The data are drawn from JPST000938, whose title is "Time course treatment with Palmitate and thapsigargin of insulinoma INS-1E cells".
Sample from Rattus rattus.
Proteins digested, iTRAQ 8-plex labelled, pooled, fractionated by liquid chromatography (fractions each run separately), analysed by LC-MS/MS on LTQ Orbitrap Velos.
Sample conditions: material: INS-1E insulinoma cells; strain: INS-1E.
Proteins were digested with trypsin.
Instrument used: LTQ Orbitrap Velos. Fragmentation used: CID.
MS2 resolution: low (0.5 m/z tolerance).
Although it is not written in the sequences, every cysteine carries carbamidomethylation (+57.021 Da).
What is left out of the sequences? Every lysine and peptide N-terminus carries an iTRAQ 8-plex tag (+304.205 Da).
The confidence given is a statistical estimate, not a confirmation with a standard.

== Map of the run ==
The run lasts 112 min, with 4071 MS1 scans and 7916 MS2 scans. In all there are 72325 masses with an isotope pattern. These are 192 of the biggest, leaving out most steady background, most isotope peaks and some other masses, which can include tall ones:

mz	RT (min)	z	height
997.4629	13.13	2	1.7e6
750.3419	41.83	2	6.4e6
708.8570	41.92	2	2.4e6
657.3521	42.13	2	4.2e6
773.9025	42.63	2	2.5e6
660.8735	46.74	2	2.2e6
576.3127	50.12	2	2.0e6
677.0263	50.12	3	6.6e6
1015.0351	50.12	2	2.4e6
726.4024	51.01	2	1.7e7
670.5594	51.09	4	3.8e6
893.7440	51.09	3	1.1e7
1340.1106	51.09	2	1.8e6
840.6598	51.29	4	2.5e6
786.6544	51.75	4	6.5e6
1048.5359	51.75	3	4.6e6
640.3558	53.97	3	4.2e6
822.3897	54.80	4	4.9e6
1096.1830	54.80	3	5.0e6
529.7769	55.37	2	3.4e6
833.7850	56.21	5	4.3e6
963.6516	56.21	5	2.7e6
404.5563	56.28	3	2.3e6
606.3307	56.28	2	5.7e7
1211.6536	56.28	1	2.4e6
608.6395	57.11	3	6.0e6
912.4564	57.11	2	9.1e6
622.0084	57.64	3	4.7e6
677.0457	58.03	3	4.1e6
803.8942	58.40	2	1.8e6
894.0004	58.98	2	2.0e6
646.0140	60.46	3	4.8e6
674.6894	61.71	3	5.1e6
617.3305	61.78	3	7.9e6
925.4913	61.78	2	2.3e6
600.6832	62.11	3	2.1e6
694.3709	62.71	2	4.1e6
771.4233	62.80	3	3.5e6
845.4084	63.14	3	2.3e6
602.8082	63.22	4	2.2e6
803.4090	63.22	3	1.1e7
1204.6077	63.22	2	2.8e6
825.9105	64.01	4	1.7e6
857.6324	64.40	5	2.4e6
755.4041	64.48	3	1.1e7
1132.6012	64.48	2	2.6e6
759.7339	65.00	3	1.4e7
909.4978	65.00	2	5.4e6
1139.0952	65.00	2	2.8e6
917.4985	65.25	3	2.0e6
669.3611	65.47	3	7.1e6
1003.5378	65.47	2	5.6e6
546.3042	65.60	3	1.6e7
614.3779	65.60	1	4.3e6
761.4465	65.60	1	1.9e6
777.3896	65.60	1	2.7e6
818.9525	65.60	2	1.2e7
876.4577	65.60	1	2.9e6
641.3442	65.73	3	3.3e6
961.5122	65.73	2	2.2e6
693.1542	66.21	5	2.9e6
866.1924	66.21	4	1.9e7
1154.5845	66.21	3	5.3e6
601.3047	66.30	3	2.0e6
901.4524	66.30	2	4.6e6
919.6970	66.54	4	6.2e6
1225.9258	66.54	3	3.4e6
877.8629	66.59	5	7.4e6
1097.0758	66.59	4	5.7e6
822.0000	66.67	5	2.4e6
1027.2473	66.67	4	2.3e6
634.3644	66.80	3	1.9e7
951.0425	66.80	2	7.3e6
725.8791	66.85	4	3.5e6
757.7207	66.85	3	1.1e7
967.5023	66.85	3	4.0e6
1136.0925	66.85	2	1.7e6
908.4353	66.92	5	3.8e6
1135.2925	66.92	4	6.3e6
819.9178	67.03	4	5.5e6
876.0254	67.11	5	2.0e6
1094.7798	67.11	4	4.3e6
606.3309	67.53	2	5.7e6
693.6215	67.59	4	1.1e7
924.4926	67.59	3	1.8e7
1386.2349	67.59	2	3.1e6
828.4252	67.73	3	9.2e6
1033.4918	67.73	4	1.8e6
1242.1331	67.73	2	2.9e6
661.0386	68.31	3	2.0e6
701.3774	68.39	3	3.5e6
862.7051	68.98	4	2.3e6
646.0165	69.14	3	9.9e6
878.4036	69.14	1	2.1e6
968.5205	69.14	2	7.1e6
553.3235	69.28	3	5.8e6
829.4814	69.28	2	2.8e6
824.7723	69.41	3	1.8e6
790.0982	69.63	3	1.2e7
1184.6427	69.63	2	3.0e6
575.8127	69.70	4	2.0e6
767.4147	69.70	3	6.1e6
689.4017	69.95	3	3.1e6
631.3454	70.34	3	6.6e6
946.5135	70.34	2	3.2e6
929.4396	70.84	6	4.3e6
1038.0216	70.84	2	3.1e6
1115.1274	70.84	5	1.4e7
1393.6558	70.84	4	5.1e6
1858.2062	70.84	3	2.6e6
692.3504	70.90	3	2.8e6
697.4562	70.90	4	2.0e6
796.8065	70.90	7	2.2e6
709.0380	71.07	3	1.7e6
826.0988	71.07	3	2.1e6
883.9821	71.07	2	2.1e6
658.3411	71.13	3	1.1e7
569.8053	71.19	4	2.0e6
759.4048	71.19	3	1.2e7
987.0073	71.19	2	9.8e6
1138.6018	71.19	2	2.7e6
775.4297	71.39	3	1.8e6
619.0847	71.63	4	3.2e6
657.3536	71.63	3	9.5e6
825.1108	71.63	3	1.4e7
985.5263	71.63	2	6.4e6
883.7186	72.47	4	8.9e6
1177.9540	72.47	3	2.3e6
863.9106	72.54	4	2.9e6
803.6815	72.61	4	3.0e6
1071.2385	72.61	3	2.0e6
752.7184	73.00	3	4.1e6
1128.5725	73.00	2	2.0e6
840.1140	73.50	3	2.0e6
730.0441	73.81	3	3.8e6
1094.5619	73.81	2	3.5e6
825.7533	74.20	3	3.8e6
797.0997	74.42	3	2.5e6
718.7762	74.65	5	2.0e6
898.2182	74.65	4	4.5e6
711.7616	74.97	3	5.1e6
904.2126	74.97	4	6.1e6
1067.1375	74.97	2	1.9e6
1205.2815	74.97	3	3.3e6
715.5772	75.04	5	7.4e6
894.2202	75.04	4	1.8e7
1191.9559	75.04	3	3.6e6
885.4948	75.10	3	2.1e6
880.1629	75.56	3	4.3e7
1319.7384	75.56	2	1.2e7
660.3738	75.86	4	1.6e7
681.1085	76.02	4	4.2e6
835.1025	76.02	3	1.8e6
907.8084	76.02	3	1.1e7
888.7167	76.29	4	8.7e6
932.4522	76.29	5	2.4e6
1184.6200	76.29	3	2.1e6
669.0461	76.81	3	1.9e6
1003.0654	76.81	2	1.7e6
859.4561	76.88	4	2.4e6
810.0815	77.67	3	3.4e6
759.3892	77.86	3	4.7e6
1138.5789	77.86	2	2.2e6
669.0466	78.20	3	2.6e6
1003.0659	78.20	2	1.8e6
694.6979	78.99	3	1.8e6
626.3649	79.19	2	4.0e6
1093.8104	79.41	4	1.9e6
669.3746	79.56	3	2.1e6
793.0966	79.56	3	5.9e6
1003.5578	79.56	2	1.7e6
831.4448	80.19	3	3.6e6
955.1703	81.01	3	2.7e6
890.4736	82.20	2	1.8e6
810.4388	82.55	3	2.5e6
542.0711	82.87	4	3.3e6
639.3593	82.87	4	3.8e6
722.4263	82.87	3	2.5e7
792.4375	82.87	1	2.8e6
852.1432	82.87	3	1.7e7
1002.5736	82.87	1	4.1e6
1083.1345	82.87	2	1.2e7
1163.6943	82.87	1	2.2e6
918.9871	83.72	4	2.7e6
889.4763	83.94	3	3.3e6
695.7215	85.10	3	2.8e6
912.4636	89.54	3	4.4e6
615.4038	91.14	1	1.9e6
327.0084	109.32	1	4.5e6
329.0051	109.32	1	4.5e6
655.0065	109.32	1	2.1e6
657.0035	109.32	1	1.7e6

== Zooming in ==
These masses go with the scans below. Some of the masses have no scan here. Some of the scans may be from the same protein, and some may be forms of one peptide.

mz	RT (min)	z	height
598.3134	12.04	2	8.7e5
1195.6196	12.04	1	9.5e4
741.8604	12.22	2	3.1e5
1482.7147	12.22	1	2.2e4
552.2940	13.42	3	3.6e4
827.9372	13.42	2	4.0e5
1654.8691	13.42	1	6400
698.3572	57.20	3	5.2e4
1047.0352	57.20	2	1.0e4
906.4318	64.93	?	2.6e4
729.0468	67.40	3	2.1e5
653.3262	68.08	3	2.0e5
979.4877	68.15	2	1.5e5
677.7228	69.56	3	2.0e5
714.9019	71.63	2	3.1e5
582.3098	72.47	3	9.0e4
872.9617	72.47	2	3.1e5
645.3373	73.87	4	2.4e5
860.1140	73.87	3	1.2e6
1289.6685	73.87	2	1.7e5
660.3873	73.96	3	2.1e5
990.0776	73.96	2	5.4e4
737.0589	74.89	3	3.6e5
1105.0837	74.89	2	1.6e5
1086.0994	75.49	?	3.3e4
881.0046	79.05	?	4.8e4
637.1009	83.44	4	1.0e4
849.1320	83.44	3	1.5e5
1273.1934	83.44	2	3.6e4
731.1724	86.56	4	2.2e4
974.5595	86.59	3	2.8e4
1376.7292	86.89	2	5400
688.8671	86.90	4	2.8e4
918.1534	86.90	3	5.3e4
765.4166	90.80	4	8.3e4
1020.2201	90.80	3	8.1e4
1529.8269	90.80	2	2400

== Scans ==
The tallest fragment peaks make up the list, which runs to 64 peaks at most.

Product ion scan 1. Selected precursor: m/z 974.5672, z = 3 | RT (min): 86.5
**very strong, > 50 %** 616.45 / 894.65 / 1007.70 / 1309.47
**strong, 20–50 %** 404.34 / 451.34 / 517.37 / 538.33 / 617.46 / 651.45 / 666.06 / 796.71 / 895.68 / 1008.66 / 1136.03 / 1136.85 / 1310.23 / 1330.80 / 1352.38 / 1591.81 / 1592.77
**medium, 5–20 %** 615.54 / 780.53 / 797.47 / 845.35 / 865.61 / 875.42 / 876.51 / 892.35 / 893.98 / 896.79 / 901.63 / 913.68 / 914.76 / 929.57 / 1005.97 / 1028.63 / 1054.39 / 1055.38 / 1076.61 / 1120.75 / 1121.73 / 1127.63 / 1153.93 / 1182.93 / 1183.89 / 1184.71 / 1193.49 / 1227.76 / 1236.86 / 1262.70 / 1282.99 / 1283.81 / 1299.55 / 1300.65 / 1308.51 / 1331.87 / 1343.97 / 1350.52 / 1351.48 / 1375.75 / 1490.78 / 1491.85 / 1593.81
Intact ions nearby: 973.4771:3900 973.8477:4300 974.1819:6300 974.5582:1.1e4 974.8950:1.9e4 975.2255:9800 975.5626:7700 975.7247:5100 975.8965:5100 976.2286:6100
Ions assigned: y1 = 451.34, y2 = 538.33, y3 = 651.45, y4 = 780.53, y5 = 894.65, y6 = 1007.70, y7 = 1120.75, y9 = 1330.80, y9²⁺ = 666.06, y18²⁺ = 1153.93, b1 = 404.34, b2 = 517.37, b3 = 616.45, b6 = 913.68, b7 = 1028.63, b9 = 1262.70, b10 = 1375.75, b11 = 1490.78, b12 = 1591.81, b12²⁺ = 796.71, b14²⁺ = 901.63, b18²⁺ = 1136.03, y5-H2O = 876.51, b3 isotope = 617.46, y5 isotope = 895.68, y6 isotope = 1008.66, y7 isotope = 1121.73, y9 isotope = 1331.87, b11 isotope = 1491.85, b12 isotope = 1592.77
What it could be: {"VLVPSLDSM(ox)LDTPLIINELSK": "90%"}

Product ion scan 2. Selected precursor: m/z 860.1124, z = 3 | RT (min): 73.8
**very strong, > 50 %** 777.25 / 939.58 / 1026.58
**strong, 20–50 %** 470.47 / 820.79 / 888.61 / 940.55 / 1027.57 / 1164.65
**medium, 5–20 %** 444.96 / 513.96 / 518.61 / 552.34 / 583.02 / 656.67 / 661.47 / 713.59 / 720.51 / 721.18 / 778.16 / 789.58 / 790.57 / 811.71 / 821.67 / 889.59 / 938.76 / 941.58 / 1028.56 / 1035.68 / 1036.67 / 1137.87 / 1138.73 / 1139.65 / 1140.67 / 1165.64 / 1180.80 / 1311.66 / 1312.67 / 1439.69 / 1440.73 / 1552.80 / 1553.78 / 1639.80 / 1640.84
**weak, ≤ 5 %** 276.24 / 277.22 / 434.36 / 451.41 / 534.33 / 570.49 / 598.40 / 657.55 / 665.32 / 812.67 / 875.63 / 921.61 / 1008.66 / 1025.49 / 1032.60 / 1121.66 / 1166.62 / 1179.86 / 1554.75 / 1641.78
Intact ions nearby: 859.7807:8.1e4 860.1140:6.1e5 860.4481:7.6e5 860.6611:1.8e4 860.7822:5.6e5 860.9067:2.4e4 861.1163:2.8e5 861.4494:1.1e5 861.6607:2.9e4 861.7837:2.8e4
Ions assigned: y1 = 451.41, y2 = 598.40, y5 = 939.58, y5²⁺ = 470.47, y6 = 1026.58, y6²⁺ = 513.96, y7 = 1139.65, y7²⁺ = 570.49, b3 = 661.47, b4 = 789.58, b5 = 888.61, b6 = 1035.68, b7 = 1164.65, b7²⁺ = 583.02, b8 = 1311.66, b8²⁺ = 656.67, b9 = 1439.69, b9²⁺ = 720.51, b10 = 1552.80, b10²⁺ = 777.25, b11 = 1639.80, b11²⁺ = 820.79, y5-H2O = 921.61, y7-H2O = 1121.66, b4 isotope = 790.57, b5 isotope = 889.59, y5 isotope = 940.55, y6 isotope = 1027.57, b6 isotope = 1036.67, y7 isotope = 1140.67, b7 isotope = 1165.64, b8 isotope = 1312.67, b9 isotope = 1440.73, b10 isotope = 1553.78, b11 isotope = 1640.84
What it could be: {"ENLQVFEFQLSPEDM(ox)K": "99%"}

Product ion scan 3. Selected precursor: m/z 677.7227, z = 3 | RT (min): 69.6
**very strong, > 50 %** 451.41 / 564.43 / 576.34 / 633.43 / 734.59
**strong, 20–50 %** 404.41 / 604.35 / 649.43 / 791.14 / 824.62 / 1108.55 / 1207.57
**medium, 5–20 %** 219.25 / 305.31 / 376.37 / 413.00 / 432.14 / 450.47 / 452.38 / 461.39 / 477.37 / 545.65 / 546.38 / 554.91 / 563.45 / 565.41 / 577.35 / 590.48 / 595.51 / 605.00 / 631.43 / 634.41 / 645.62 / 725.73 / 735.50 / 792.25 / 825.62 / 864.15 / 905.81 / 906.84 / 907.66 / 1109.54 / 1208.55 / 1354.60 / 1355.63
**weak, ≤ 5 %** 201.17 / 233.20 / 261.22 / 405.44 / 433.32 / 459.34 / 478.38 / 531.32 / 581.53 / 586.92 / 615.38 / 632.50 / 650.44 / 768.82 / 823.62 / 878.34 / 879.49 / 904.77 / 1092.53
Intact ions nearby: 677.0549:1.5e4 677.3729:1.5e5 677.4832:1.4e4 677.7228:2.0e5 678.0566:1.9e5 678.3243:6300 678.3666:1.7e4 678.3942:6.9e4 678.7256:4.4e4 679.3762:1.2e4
Ions assigned: no ion series assigned
What it could be: no confident match

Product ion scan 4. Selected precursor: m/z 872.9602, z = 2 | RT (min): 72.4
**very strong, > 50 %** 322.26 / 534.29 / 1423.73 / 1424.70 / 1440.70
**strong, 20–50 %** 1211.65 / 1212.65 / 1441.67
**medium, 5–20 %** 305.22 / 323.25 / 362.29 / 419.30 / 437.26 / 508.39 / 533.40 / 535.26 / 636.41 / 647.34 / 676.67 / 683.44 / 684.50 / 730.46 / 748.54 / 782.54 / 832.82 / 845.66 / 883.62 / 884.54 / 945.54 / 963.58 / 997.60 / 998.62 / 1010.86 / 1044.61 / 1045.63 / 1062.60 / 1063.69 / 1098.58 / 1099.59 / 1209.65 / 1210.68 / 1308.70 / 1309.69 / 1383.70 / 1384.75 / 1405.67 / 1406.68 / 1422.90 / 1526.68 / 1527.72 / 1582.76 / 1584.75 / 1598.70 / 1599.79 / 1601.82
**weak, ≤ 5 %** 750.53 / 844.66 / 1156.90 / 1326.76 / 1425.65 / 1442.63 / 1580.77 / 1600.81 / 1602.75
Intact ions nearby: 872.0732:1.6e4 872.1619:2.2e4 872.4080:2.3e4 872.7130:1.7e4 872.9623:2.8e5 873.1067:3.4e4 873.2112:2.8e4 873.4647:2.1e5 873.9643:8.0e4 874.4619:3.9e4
Ions assigned: y2 = 322.26, y3 = 437.26, y5 = 683.44, y6 = 782.54, y7 = 883.62, y8 = 997.60, y9 = 1098.58, y10 = 1211.65, y11 = 1326.76, y12 = 1383.70, b1 = 362.29, b2 = 419.30, b3 = 534.29, b4 = 647.34, b5 = 748.54, b7 = 963.58, b8 = 1062.60, b9 = 1209.65, b10 = 1308.70, b11 = 1423.73, y2-NH3 = 305.22, b5-H2O = 730.46, b7-H2O = 945.54, b8-H2O = 1044.61, b11-H2O = 1405.67, b11-NH3 = 1406.68, b3 isotope = 535.26, y5 isotope = 684.50, y7 isotope = 884.54, y8 isotope = 998.62, b8 isotope = 1063.69, y9 isotope = 1099.59, b9 isotope = 1210.68, y10 isotope = 1212.65, y12 isotope = 1384.75, b11 isotope = 1424.70
What it could be: {"GGDLTNTVFVDFR": "99%"}

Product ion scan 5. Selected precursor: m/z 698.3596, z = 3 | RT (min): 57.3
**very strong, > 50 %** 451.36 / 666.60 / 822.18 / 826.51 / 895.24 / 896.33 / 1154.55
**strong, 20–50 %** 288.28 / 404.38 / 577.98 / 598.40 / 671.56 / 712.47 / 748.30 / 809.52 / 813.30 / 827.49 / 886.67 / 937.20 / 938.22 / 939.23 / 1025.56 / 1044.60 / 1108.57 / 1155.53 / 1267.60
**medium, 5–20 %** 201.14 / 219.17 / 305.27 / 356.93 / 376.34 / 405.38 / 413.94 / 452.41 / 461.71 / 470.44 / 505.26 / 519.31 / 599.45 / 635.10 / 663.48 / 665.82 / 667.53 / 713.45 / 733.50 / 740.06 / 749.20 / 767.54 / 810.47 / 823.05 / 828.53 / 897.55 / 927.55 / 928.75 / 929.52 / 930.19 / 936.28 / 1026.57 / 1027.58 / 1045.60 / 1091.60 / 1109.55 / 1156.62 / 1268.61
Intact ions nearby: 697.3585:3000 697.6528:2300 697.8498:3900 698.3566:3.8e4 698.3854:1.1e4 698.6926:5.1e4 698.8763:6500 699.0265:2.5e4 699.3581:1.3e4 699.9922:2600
Ions assigned: y1 = 451.36, y2 = 598.40, y3 = 712.47, y3²⁺ = 356.93, y4 = 826.51, y4²⁺ = 413.94, y5²⁺ = 470.44, b1 = 404.38, b2 = 519.31, b3 = 666.60, b4 = 767.54, b6 = 1025.56, b7 = 1154.55, b7²⁺ = 577.98, b8 = 1267.60, b10²⁺ = 748.30, b11²⁺ = 822.18, a1 = 376.34, b1 isotope = 405.38, y1 isotope = 452.41, b3 isotope = 667.53, y3 isotope = 713.45, y4 isotope = 827.49, b6 isotope = 1026.57, b7 isotope = 1155.53, b8 isotope = 1268.61
What it could be: {"VDFTEEEINNM(ox)K": "99%"}

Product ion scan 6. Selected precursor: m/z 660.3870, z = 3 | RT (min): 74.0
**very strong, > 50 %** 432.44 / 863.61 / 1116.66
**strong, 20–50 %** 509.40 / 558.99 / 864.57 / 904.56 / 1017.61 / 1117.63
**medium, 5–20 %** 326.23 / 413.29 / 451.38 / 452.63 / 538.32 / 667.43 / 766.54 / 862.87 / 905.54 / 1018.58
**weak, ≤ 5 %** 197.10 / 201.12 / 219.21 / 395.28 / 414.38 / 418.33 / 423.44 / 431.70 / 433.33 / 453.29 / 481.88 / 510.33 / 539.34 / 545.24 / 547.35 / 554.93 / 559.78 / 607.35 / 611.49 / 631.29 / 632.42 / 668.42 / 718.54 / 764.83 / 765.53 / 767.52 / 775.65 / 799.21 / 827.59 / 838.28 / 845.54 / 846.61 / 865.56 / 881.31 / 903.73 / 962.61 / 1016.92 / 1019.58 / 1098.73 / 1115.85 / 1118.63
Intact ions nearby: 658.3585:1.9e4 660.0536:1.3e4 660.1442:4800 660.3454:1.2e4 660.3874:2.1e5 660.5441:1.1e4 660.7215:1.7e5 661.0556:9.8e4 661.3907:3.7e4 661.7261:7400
Ions assigned: y1 = 451.38, y3 = 667.43, y4 = 766.54, y5 = 863.61, y5²⁺ = 432.44, y6 = 962.61, y6²⁺ = 481.88, b1 = 418.33, b5 = 904.56, b6 = 1017.61, b6²⁺ = 509.40, b7 = 1116.66, b7²⁺ = 558.99, y2 or y7²⁺ = 538.32, y3 isotope = 668.42, y4 isotope = 767.52, y5 isotope = 864.57, b5 isotope = 905.54, b6 isotope = 1018.58, b7 isotope = 1117.63
What it could be: {"IEDLELVPVESK": "99%"}

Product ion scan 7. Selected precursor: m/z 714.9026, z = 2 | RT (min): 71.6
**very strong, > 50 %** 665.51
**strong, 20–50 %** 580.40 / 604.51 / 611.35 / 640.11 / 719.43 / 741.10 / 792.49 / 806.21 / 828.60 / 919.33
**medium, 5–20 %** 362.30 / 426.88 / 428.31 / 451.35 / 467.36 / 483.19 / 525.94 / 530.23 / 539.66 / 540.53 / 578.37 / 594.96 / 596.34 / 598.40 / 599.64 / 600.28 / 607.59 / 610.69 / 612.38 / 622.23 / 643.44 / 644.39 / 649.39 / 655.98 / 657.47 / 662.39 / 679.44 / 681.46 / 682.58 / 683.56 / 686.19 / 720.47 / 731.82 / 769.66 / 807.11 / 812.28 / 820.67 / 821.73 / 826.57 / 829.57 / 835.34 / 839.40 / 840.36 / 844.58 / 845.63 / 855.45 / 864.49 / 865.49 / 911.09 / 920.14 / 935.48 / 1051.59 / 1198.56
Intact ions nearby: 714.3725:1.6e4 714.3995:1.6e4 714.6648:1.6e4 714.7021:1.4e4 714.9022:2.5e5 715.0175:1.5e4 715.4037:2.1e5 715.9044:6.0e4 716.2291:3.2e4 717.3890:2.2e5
Ions assigned: no ion series assigned
What it could be: unidentified

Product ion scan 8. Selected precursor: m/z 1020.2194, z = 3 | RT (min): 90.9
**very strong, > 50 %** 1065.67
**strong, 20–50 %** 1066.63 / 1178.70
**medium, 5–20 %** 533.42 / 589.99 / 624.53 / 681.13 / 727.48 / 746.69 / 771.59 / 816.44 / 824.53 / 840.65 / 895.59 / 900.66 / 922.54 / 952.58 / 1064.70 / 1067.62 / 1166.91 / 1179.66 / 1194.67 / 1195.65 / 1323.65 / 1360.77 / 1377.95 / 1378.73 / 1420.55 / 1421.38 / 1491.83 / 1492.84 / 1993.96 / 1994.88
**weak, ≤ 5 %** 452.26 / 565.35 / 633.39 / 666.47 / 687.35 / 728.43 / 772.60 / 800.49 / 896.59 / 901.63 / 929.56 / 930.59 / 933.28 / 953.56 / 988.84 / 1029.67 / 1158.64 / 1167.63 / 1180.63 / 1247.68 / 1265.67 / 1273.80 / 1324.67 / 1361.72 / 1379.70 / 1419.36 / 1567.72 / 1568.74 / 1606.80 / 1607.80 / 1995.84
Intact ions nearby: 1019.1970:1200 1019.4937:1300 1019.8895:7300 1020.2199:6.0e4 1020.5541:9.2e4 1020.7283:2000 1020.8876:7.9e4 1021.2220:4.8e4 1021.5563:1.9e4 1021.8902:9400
Ions assigned: y3 = 727.48, y4 = 840.65, y7 = 1194.67, y8 = 1323.65, y10 = 1567.72, b1 = 452.26, b2 = 565.35, b3 = 666.47, b5 = 824.53, b6 = 895.59, b7 = 952.58, b9 = 1178.70, b10 = 1265.67, b11 = 1378.73, b12 = 1491.83, b12²⁺ = 746.69, b13 = 1606.80, b15²⁺ = 933.28, b19²⁺ = 1166.91, b11-H2O = 1360.77, b11-H2O²⁺ = 681.13, y6²⁺ or b8²⁺ = 533.42, y6 or b8 = 1065.67, y3 isotope = 728.43, b6 isotope = 896.59, b7 isotope = 953.56, b9 isotope = 1179.66, y7 isotope = 1195.65, y8 isotope = 1324.67, b11-H2O isotope = 1361.72, b11 isotope = 1379.70, b12 isotope = 1492.84, y10 isotope = 1568.74, b13 isotope = 1607.80
What it could be: {"M(ox)ITSAAGIISLLDEEEPQLKEF": "99%"}

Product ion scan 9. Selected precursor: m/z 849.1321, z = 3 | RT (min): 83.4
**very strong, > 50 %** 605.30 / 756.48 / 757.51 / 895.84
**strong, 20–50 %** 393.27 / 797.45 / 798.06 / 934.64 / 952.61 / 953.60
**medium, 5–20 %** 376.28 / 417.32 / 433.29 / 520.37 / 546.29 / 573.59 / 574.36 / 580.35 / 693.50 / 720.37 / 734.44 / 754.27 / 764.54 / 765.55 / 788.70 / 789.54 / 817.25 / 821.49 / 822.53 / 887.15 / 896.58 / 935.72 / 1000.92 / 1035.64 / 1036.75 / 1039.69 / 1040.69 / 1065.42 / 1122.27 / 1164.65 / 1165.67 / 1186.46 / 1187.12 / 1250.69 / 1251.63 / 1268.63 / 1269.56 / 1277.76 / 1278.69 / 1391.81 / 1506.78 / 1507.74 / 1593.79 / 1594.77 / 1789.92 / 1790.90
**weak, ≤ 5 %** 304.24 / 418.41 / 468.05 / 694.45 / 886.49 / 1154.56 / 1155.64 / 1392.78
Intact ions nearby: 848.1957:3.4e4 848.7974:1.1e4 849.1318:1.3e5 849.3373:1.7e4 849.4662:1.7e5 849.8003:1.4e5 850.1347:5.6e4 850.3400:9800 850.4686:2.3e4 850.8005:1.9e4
Ions assigned: y2 = 304.24, y3 = 417.32, y4 = 546.29, y6 = 756.48, y8 = 952.61, y9 = 1039.69, y9²⁺ = 520.37, y10 = 1154.56, y11 = 1268.63, b1 = 433.29, b2 = 580.35, b3 = 693.50, b4 = 764.54, b5 = 821.49, b6 = 934.64, b7 = 1035.64, b8 = 1164.65, b9 = 1277.76, b10 = 1391.81, b11 = 1506.78, b11²⁺ = 754.27, b14 = 1789.92, b14²⁺ = 895.84, b16²⁺ = 1000.92, b17²⁺ = 1065.42, b19²⁺ = 1186.46, y11-H2O = 1250.69, b12-H2O²⁺ = 788.70, b14-H2O²⁺ = 886.49, b12²⁺ or y14-H2O²⁺ = 797.45, b3 isotope = 694.45, y6 isotope = 757.51, b4 isotope = 765.55, b5 isotope = 822.53, b6 isotope = 935.72, y8 isotope = 953.60, y9 isotope = 1040.69, b8 isotope = 1165.67, b9 isotope = 1278.69, b10 isotope = 1392.78, b14 isotope = 1790.90
What it could be: {"QFIAGLTELNDSPVPLELER": "99%"}

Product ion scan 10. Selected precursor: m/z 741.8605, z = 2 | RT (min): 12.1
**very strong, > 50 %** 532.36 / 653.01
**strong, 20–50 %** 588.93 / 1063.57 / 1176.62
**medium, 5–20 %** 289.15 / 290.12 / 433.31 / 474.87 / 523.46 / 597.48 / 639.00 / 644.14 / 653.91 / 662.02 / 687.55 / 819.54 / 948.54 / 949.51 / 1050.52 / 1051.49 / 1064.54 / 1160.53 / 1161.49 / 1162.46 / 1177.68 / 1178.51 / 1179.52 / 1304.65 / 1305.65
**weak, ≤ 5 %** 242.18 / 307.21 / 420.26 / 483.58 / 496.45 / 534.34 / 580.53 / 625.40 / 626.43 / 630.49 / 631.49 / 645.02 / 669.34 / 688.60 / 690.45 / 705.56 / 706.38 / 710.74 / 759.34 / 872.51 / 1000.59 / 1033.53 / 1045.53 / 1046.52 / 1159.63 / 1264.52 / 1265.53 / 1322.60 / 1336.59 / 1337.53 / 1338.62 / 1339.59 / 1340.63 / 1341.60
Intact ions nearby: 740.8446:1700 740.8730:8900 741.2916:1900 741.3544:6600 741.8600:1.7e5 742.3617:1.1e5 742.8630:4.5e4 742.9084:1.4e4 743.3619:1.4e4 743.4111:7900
Ions assigned: y2 = 307.21, y3 = 420.26, y8 = 1050.52, b1 = 433.31, b2 = 534.34, b3 = 690.45, b4 = 819.54, b5 = 948.54, b6 = 1063.57, b6²⁺ = 532.36, b7 = 1176.62, b7²⁺ = 588.93, b8 = 1304.65, b8²⁺ = 653.01, y2-H2O = 289.15, y8-NH3 = 1033.53, b6-H2O = 1045.53, b6-NH3 = 1046.52, b7-NH3 = 1159.63, y8 isotope = 1051.49, b6 isotope = 1064.54, b7 isotope = 1177.68, b8 isotope = 1305.65
What it could be: {"QTREEDLQC": "99%"}

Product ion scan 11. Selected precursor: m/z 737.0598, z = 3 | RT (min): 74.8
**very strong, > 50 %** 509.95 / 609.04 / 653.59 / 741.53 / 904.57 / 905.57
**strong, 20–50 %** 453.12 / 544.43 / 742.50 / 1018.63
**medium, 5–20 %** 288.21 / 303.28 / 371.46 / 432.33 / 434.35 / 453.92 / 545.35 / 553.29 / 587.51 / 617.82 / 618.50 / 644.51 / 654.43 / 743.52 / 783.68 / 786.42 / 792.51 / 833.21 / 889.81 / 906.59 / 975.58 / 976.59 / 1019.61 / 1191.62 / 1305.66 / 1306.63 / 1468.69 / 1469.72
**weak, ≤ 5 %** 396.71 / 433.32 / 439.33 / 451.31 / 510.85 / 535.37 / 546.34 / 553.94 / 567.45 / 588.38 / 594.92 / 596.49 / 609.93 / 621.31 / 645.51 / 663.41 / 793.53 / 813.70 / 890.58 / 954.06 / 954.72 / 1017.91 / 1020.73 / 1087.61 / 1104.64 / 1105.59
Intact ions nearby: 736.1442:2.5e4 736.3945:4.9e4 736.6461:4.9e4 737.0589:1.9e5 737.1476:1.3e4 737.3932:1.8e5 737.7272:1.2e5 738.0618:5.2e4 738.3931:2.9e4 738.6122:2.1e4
Ions assigned: y2 = 303.28, y3 = 432.33, y4 = 545.35, y6 = 741.53, y6²⁺ = 371.46, y7 = 904.57, y7²⁺ = 453.12, y8 = 975.58, y9 = 1104.64, y10 = 1191.62, y10²⁺ = 596.49, b1 = 434.35, b2 = 535.37, b3 = 663.41, b4 = 792.51, b6 = 1018.63, b6²⁺ = 509.95, b7 = 1105.59, b8²⁺ = 617.82, b9 = 1305.66, b9²⁺ = 653.59, b10 = 1468.69, b11²⁺ = 783.68, b12²⁺ = 833.21, b13²⁺ = 889.81, b14²⁺ = 954.06, y10-H2O²⁺ = 587.51, b8-H2O²⁺ = 609.04, y3 isotope = 433.32, y4 isotope = 546.34, y6 isotope = 742.50, b4 isotope = 793.53, y8 isotope = 976.59, b6 isotope = 1019.61, b9 isotope = 1306.63, b10 isotope = 1469.72
What it could be: {"ETQELLSEAYPVLEQR": "99%"}

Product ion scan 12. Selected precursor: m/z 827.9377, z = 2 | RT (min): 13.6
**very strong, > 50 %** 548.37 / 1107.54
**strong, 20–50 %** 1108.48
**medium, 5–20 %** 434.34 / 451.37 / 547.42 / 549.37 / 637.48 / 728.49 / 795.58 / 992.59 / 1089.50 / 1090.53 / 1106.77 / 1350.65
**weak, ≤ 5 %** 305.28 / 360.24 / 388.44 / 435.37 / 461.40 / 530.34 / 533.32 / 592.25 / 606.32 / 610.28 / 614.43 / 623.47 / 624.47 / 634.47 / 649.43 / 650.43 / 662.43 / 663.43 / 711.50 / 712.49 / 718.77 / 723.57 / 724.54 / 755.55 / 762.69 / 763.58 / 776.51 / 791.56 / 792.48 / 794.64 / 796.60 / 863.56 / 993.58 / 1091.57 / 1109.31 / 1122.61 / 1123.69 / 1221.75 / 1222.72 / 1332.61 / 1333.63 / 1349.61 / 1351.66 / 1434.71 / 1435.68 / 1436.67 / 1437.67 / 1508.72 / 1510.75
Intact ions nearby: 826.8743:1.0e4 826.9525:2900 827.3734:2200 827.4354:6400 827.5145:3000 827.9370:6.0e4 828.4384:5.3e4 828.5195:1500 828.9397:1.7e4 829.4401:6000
Ions assigned: y1 = 451.37, y2 = 548.37, y3 = 663.43, y4 = 792.48, y8 = 1221.75, b1 = 434.34, b2 = 533.32, b3 = 662.43, b4 = 776.51, b6 = 992.59, b7 = 1107.54, y2-H2O = 530.34, b7-H2O = 1089.50, b7-NH3 = 1090.53, b1 isotope = 435.37, y2 isotope = 549.37, b7-NH3 isotope = 1091.57, b7 isotope = 1108.48, y8 isotope = 1222.72
What it could be: {"EVENSEDPK": "99%"}

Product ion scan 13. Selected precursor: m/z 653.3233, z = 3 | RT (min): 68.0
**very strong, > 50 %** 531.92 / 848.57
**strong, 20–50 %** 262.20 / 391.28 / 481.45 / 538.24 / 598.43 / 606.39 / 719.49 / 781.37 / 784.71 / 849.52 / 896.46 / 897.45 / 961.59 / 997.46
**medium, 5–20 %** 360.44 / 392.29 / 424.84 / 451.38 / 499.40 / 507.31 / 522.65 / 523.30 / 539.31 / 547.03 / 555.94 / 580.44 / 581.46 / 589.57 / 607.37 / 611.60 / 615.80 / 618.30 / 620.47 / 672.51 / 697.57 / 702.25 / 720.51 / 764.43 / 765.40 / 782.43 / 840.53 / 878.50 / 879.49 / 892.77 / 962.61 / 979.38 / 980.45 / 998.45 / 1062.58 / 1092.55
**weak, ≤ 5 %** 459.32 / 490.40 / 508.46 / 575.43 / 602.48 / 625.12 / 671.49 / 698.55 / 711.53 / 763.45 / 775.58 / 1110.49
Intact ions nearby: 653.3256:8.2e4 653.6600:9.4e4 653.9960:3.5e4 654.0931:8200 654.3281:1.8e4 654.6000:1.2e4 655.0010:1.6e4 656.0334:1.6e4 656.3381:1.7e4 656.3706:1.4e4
Ions assigned: y2 = 262.20, y3 = 391.28, y4 = 538.24, y6 = 781.37, y7 = 896.46, y8 = 997.46, y8²⁺ = 499.40, y9 = 1110.49, y9²⁺ = 555.94, y10²⁺ = 620.47, b1 = 392.29, b2 = 507.31, b3 = 606.39, b4 = 719.49, b5 = 848.57, b5²⁺ = 424.84, b6 = 961.59, b6²⁺ = 481.45, b7 = 1062.58, b7²⁺ = 531.92, b8²⁺ = 589.57, b11²⁺ = 784.71, b13²⁺ = 892.77, y6-H2O = 763.45, y6-NH3 = 764.43, y8-NH3 = 980.45, y9-H2O = 1092.55, y9-H2O²⁺ = 547.03, b8-H2O²⁺ = 580.44, y4 isotope = 539.31, b3 isotope = 607.37, b4 isotope = 720.51, y6 isotope = 782.43, b5 isotope = 849.52, y7 isotope = 897.45, b6 isotope = 962.61, y8 isotope = 998.45
What it could be: {"SDVLELTDENFESR": "99%"}

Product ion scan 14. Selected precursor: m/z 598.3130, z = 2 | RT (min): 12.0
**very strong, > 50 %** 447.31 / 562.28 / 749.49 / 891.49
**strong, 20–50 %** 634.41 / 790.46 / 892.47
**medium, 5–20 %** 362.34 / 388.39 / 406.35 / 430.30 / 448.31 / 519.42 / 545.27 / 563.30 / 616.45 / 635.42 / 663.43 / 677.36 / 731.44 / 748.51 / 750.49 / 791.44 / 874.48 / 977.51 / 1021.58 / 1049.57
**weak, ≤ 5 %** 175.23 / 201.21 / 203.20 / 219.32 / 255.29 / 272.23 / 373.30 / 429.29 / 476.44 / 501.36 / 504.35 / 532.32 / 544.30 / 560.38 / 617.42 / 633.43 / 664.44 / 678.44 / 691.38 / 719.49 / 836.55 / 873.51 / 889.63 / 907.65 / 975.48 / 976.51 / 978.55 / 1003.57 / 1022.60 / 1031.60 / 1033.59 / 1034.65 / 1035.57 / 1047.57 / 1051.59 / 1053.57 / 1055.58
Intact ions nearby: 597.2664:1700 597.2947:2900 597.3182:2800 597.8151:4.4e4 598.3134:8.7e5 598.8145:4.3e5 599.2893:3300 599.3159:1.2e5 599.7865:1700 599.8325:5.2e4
Ions assigned: y1 = 175.23, y4 = 447.31, y5 = 562.28, y6 = 677.36, y7 = 790.46, b1 = 406.35, b2 = 519.42, b3 = 634.41, b4 = 749.49, b5 = 836.55, b6 = 907.65, b7 = 1021.58, y2-NH3 = 272.23, y4-H2O = 429.29, y4-NH3 = 430.30, y5-H2O = 544.30, y5-NH3 = 545.27, b2-H2O = 501.36, b3-H2O = 616.45, b4-H2O = 731.44, b7-H2O = 1003.57, y4 isotope = 448.31, y5 isotope = 563.30, b3 isotope = 635.42, y6 isotope = 678.44, b4 isotope = 750.49, y7 isotope = 791.44, b7 isotope = 1022.60
What it could be: {"TLDDSANR": "99%"}

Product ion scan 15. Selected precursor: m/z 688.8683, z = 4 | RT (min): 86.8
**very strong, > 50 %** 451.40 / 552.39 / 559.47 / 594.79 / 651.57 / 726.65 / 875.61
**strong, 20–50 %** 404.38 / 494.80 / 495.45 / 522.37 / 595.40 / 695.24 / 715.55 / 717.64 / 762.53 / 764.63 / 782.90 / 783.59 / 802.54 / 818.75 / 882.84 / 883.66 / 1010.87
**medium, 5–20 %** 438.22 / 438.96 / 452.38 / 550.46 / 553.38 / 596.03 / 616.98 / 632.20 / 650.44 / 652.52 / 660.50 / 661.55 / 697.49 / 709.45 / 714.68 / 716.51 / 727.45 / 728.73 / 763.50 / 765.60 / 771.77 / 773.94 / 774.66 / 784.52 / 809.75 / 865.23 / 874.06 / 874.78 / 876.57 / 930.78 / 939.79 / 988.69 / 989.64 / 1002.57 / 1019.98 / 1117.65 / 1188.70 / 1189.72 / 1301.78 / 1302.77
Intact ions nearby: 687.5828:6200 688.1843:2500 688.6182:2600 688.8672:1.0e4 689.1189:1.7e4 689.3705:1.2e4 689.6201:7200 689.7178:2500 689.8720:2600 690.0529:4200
Ions assigned: y1 = 451.40, y2 = 552.39, y3 = 715.55, y4 = 802.54, y10²⁺ = 726.65, y11²⁺ = 782.90, y12²⁺ = 818.75, y14²⁺ = 939.79, b1 = 404.38, b4 = 762.53, b5 = 875.61, b6 = 988.69, b7 = 1117.65, b8 = 1188.70, b9 = 1301.78, b9²⁺ = 651.57, b10²⁺ = 695.24, y3-H2O = 697.49, y1 isotope = 452.38, y2 isotope = 553.38, y3 isotope = 716.51, b4 isotope = 763.50, b5 isotope = 876.57, b6 isotope = 989.64, b8 isotope = 1189.72, b9 isotope = 1302.77
What it could be: {"VTEQLIEAISNGDFESYTK": "99%"}

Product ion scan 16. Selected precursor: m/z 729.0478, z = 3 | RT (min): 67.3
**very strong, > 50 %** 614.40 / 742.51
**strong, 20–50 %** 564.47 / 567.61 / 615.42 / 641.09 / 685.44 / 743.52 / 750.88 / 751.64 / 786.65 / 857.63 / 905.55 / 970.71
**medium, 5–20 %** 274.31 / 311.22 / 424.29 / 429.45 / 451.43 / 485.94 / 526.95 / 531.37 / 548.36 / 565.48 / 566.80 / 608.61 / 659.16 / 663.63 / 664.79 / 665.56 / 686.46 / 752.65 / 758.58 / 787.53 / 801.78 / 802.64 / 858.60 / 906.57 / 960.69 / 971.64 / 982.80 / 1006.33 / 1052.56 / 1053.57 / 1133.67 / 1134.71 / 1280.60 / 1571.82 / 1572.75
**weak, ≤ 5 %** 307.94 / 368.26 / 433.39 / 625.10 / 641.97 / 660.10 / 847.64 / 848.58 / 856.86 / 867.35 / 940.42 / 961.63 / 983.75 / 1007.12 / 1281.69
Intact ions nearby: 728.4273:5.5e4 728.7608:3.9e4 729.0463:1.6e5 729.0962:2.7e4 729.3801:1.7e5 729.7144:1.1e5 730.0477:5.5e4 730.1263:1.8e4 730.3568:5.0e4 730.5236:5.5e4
Ions assigned: y2 = 274.31, y5 = 614.40, y5²⁺ = 307.94, y6 = 685.44, y7 = 742.51, y8 = 905.55, y9 = 1052.56, y9²⁺ = 526.95, y10²⁺ = 608.61, y11²⁺ = 664.79, b1 = 433.39, b2 = 548.36, b4 = 758.58, b5 = 857.63, b6 = 970.71, b6²⁺ = 485.94, b7 = 1133.67, b7²⁺ = 567.61, b8²⁺ = 641.09, b10²⁺ = 750.88, b11 = 1571.82, b11²⁺ = 786.65, b15²⁺ = 1006.33, b2-NH3 = 531.37, y5 isotope = 615.42, y6 isotope = 686.46, y7 isotope = 743.52, b5 isotope = 858.60, y8 isotope = 906.57, b6 isotope = 971.64, y9 isotope = 1053.57, b7 isotope = 1134.71, b11 isotope = 1572.75
What it could be: {"QDPLVLYM(ox)YGAPQDVR": "99%"}

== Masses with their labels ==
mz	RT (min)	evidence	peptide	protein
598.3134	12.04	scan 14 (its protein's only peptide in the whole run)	TLDDSANR	Adsl (rests on one peptide)
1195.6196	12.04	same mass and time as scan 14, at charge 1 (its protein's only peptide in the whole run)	TLDDSANR	Adsl (rests on one peptide)
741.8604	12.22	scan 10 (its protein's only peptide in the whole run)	QTREEDLQC	Tpd52l1 (rests on one peptide)
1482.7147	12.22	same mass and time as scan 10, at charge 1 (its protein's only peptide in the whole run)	QTREEDLQC	Tpd52l1 (rests on one peptide)
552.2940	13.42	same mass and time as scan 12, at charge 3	EVENSEDPK	Vcl
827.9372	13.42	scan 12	EVENSEDPK	Vcl
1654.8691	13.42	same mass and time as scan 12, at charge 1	EVENSEDPK	Vcl
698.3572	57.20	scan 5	VDFTEEEINNM(ox)K	Iqgap1
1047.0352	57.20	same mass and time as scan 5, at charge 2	VDFTEEEINNM(ox)K	Iqgap1
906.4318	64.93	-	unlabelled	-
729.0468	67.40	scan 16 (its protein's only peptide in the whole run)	QDPLVLYM(ox)YGAPQDVR	Fgd4 (rests on one peptide)
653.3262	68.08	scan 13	SDVLELTDENFESR	Pdia3
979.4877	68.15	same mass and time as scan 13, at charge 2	SDVLELTDENFESR	Pdia3
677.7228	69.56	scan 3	unlabelled	-
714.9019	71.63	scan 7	unlabelled	-
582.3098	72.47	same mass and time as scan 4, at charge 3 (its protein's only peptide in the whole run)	GGDLTNTVFVDFR	Slc8a1 (rests on one peptide)
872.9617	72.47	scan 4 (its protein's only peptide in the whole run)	GGDLTNTVFVDFR	Slc8a1 (rests on one peptide)
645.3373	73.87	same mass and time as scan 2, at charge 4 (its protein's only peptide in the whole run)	ENLQVFEFQLSPEDM(ox)K	Akr1c12l1 (rests on one peptide)
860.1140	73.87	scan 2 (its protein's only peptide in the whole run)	ENLQVFEFQLSPEDM(ox)K	Akr1c12l1 (rests on one peptide)
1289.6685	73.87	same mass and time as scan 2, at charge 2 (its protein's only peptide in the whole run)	ENLQVFEFQLSPEDM(ox)K	Akr1c12l1 (rests on one peptide)
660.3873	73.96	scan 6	IEDLELVPVESK	Vil1
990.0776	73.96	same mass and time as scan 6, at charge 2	IEDLELVPVESK	Vil1
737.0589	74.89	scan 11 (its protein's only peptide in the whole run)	ETQELLSEAYPVLEQR	Vezt (rests on one peptide)
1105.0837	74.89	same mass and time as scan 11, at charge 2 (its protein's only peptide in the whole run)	ETQELLSEAYPVLEQR	Vezt (rests on one peptide)
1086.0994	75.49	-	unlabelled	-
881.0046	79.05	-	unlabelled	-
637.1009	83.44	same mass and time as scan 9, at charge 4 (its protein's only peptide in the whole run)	QFIAGLTELNDSPVPLELER	Stxbp5l (rests on one peptide)
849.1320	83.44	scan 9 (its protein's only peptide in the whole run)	QFIAGLTELNDSPVPLELER	Stxbp5l (rests on one peptide)
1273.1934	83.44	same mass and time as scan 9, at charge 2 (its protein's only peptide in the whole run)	QFIAGLTELNDSPVPLELER	Stxbp5l (rests on one peptide)
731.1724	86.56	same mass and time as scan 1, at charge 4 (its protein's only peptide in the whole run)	VLVPSLDSM(ox)LDTPLIINELSK	Abca3 (rests on one peptide)
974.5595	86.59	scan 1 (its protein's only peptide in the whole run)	VLVPSLDSM(ox)LDTPLIINELSK	Abca3 (rests on one peptide)
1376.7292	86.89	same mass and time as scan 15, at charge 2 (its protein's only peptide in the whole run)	VTEQLIEAISNGDFESYTK	Camk2a (rests on one peptide)
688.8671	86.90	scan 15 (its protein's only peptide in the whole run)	VTEQLIEAISNGDFESYTK	Camk2a (rests on one peptide)
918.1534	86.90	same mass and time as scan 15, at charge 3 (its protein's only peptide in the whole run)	VTEQLIEAISNGDFESYTK	Camk2a (rests on one peptide)
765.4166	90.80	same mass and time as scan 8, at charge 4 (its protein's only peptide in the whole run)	M(ox)ITSAAGIISLLDEEEPQLKEF	Psmd1 (rests on one peptide)
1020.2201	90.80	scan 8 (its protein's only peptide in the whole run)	M(ox)ITSAAGIISLLDEEEPQLKEF	Psmd1 (rests on one peptide)
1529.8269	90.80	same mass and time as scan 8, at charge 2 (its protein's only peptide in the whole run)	M(ox)ITSAAGIISLLDEEEPQLKEF	Psmd1 (rests on one peptide)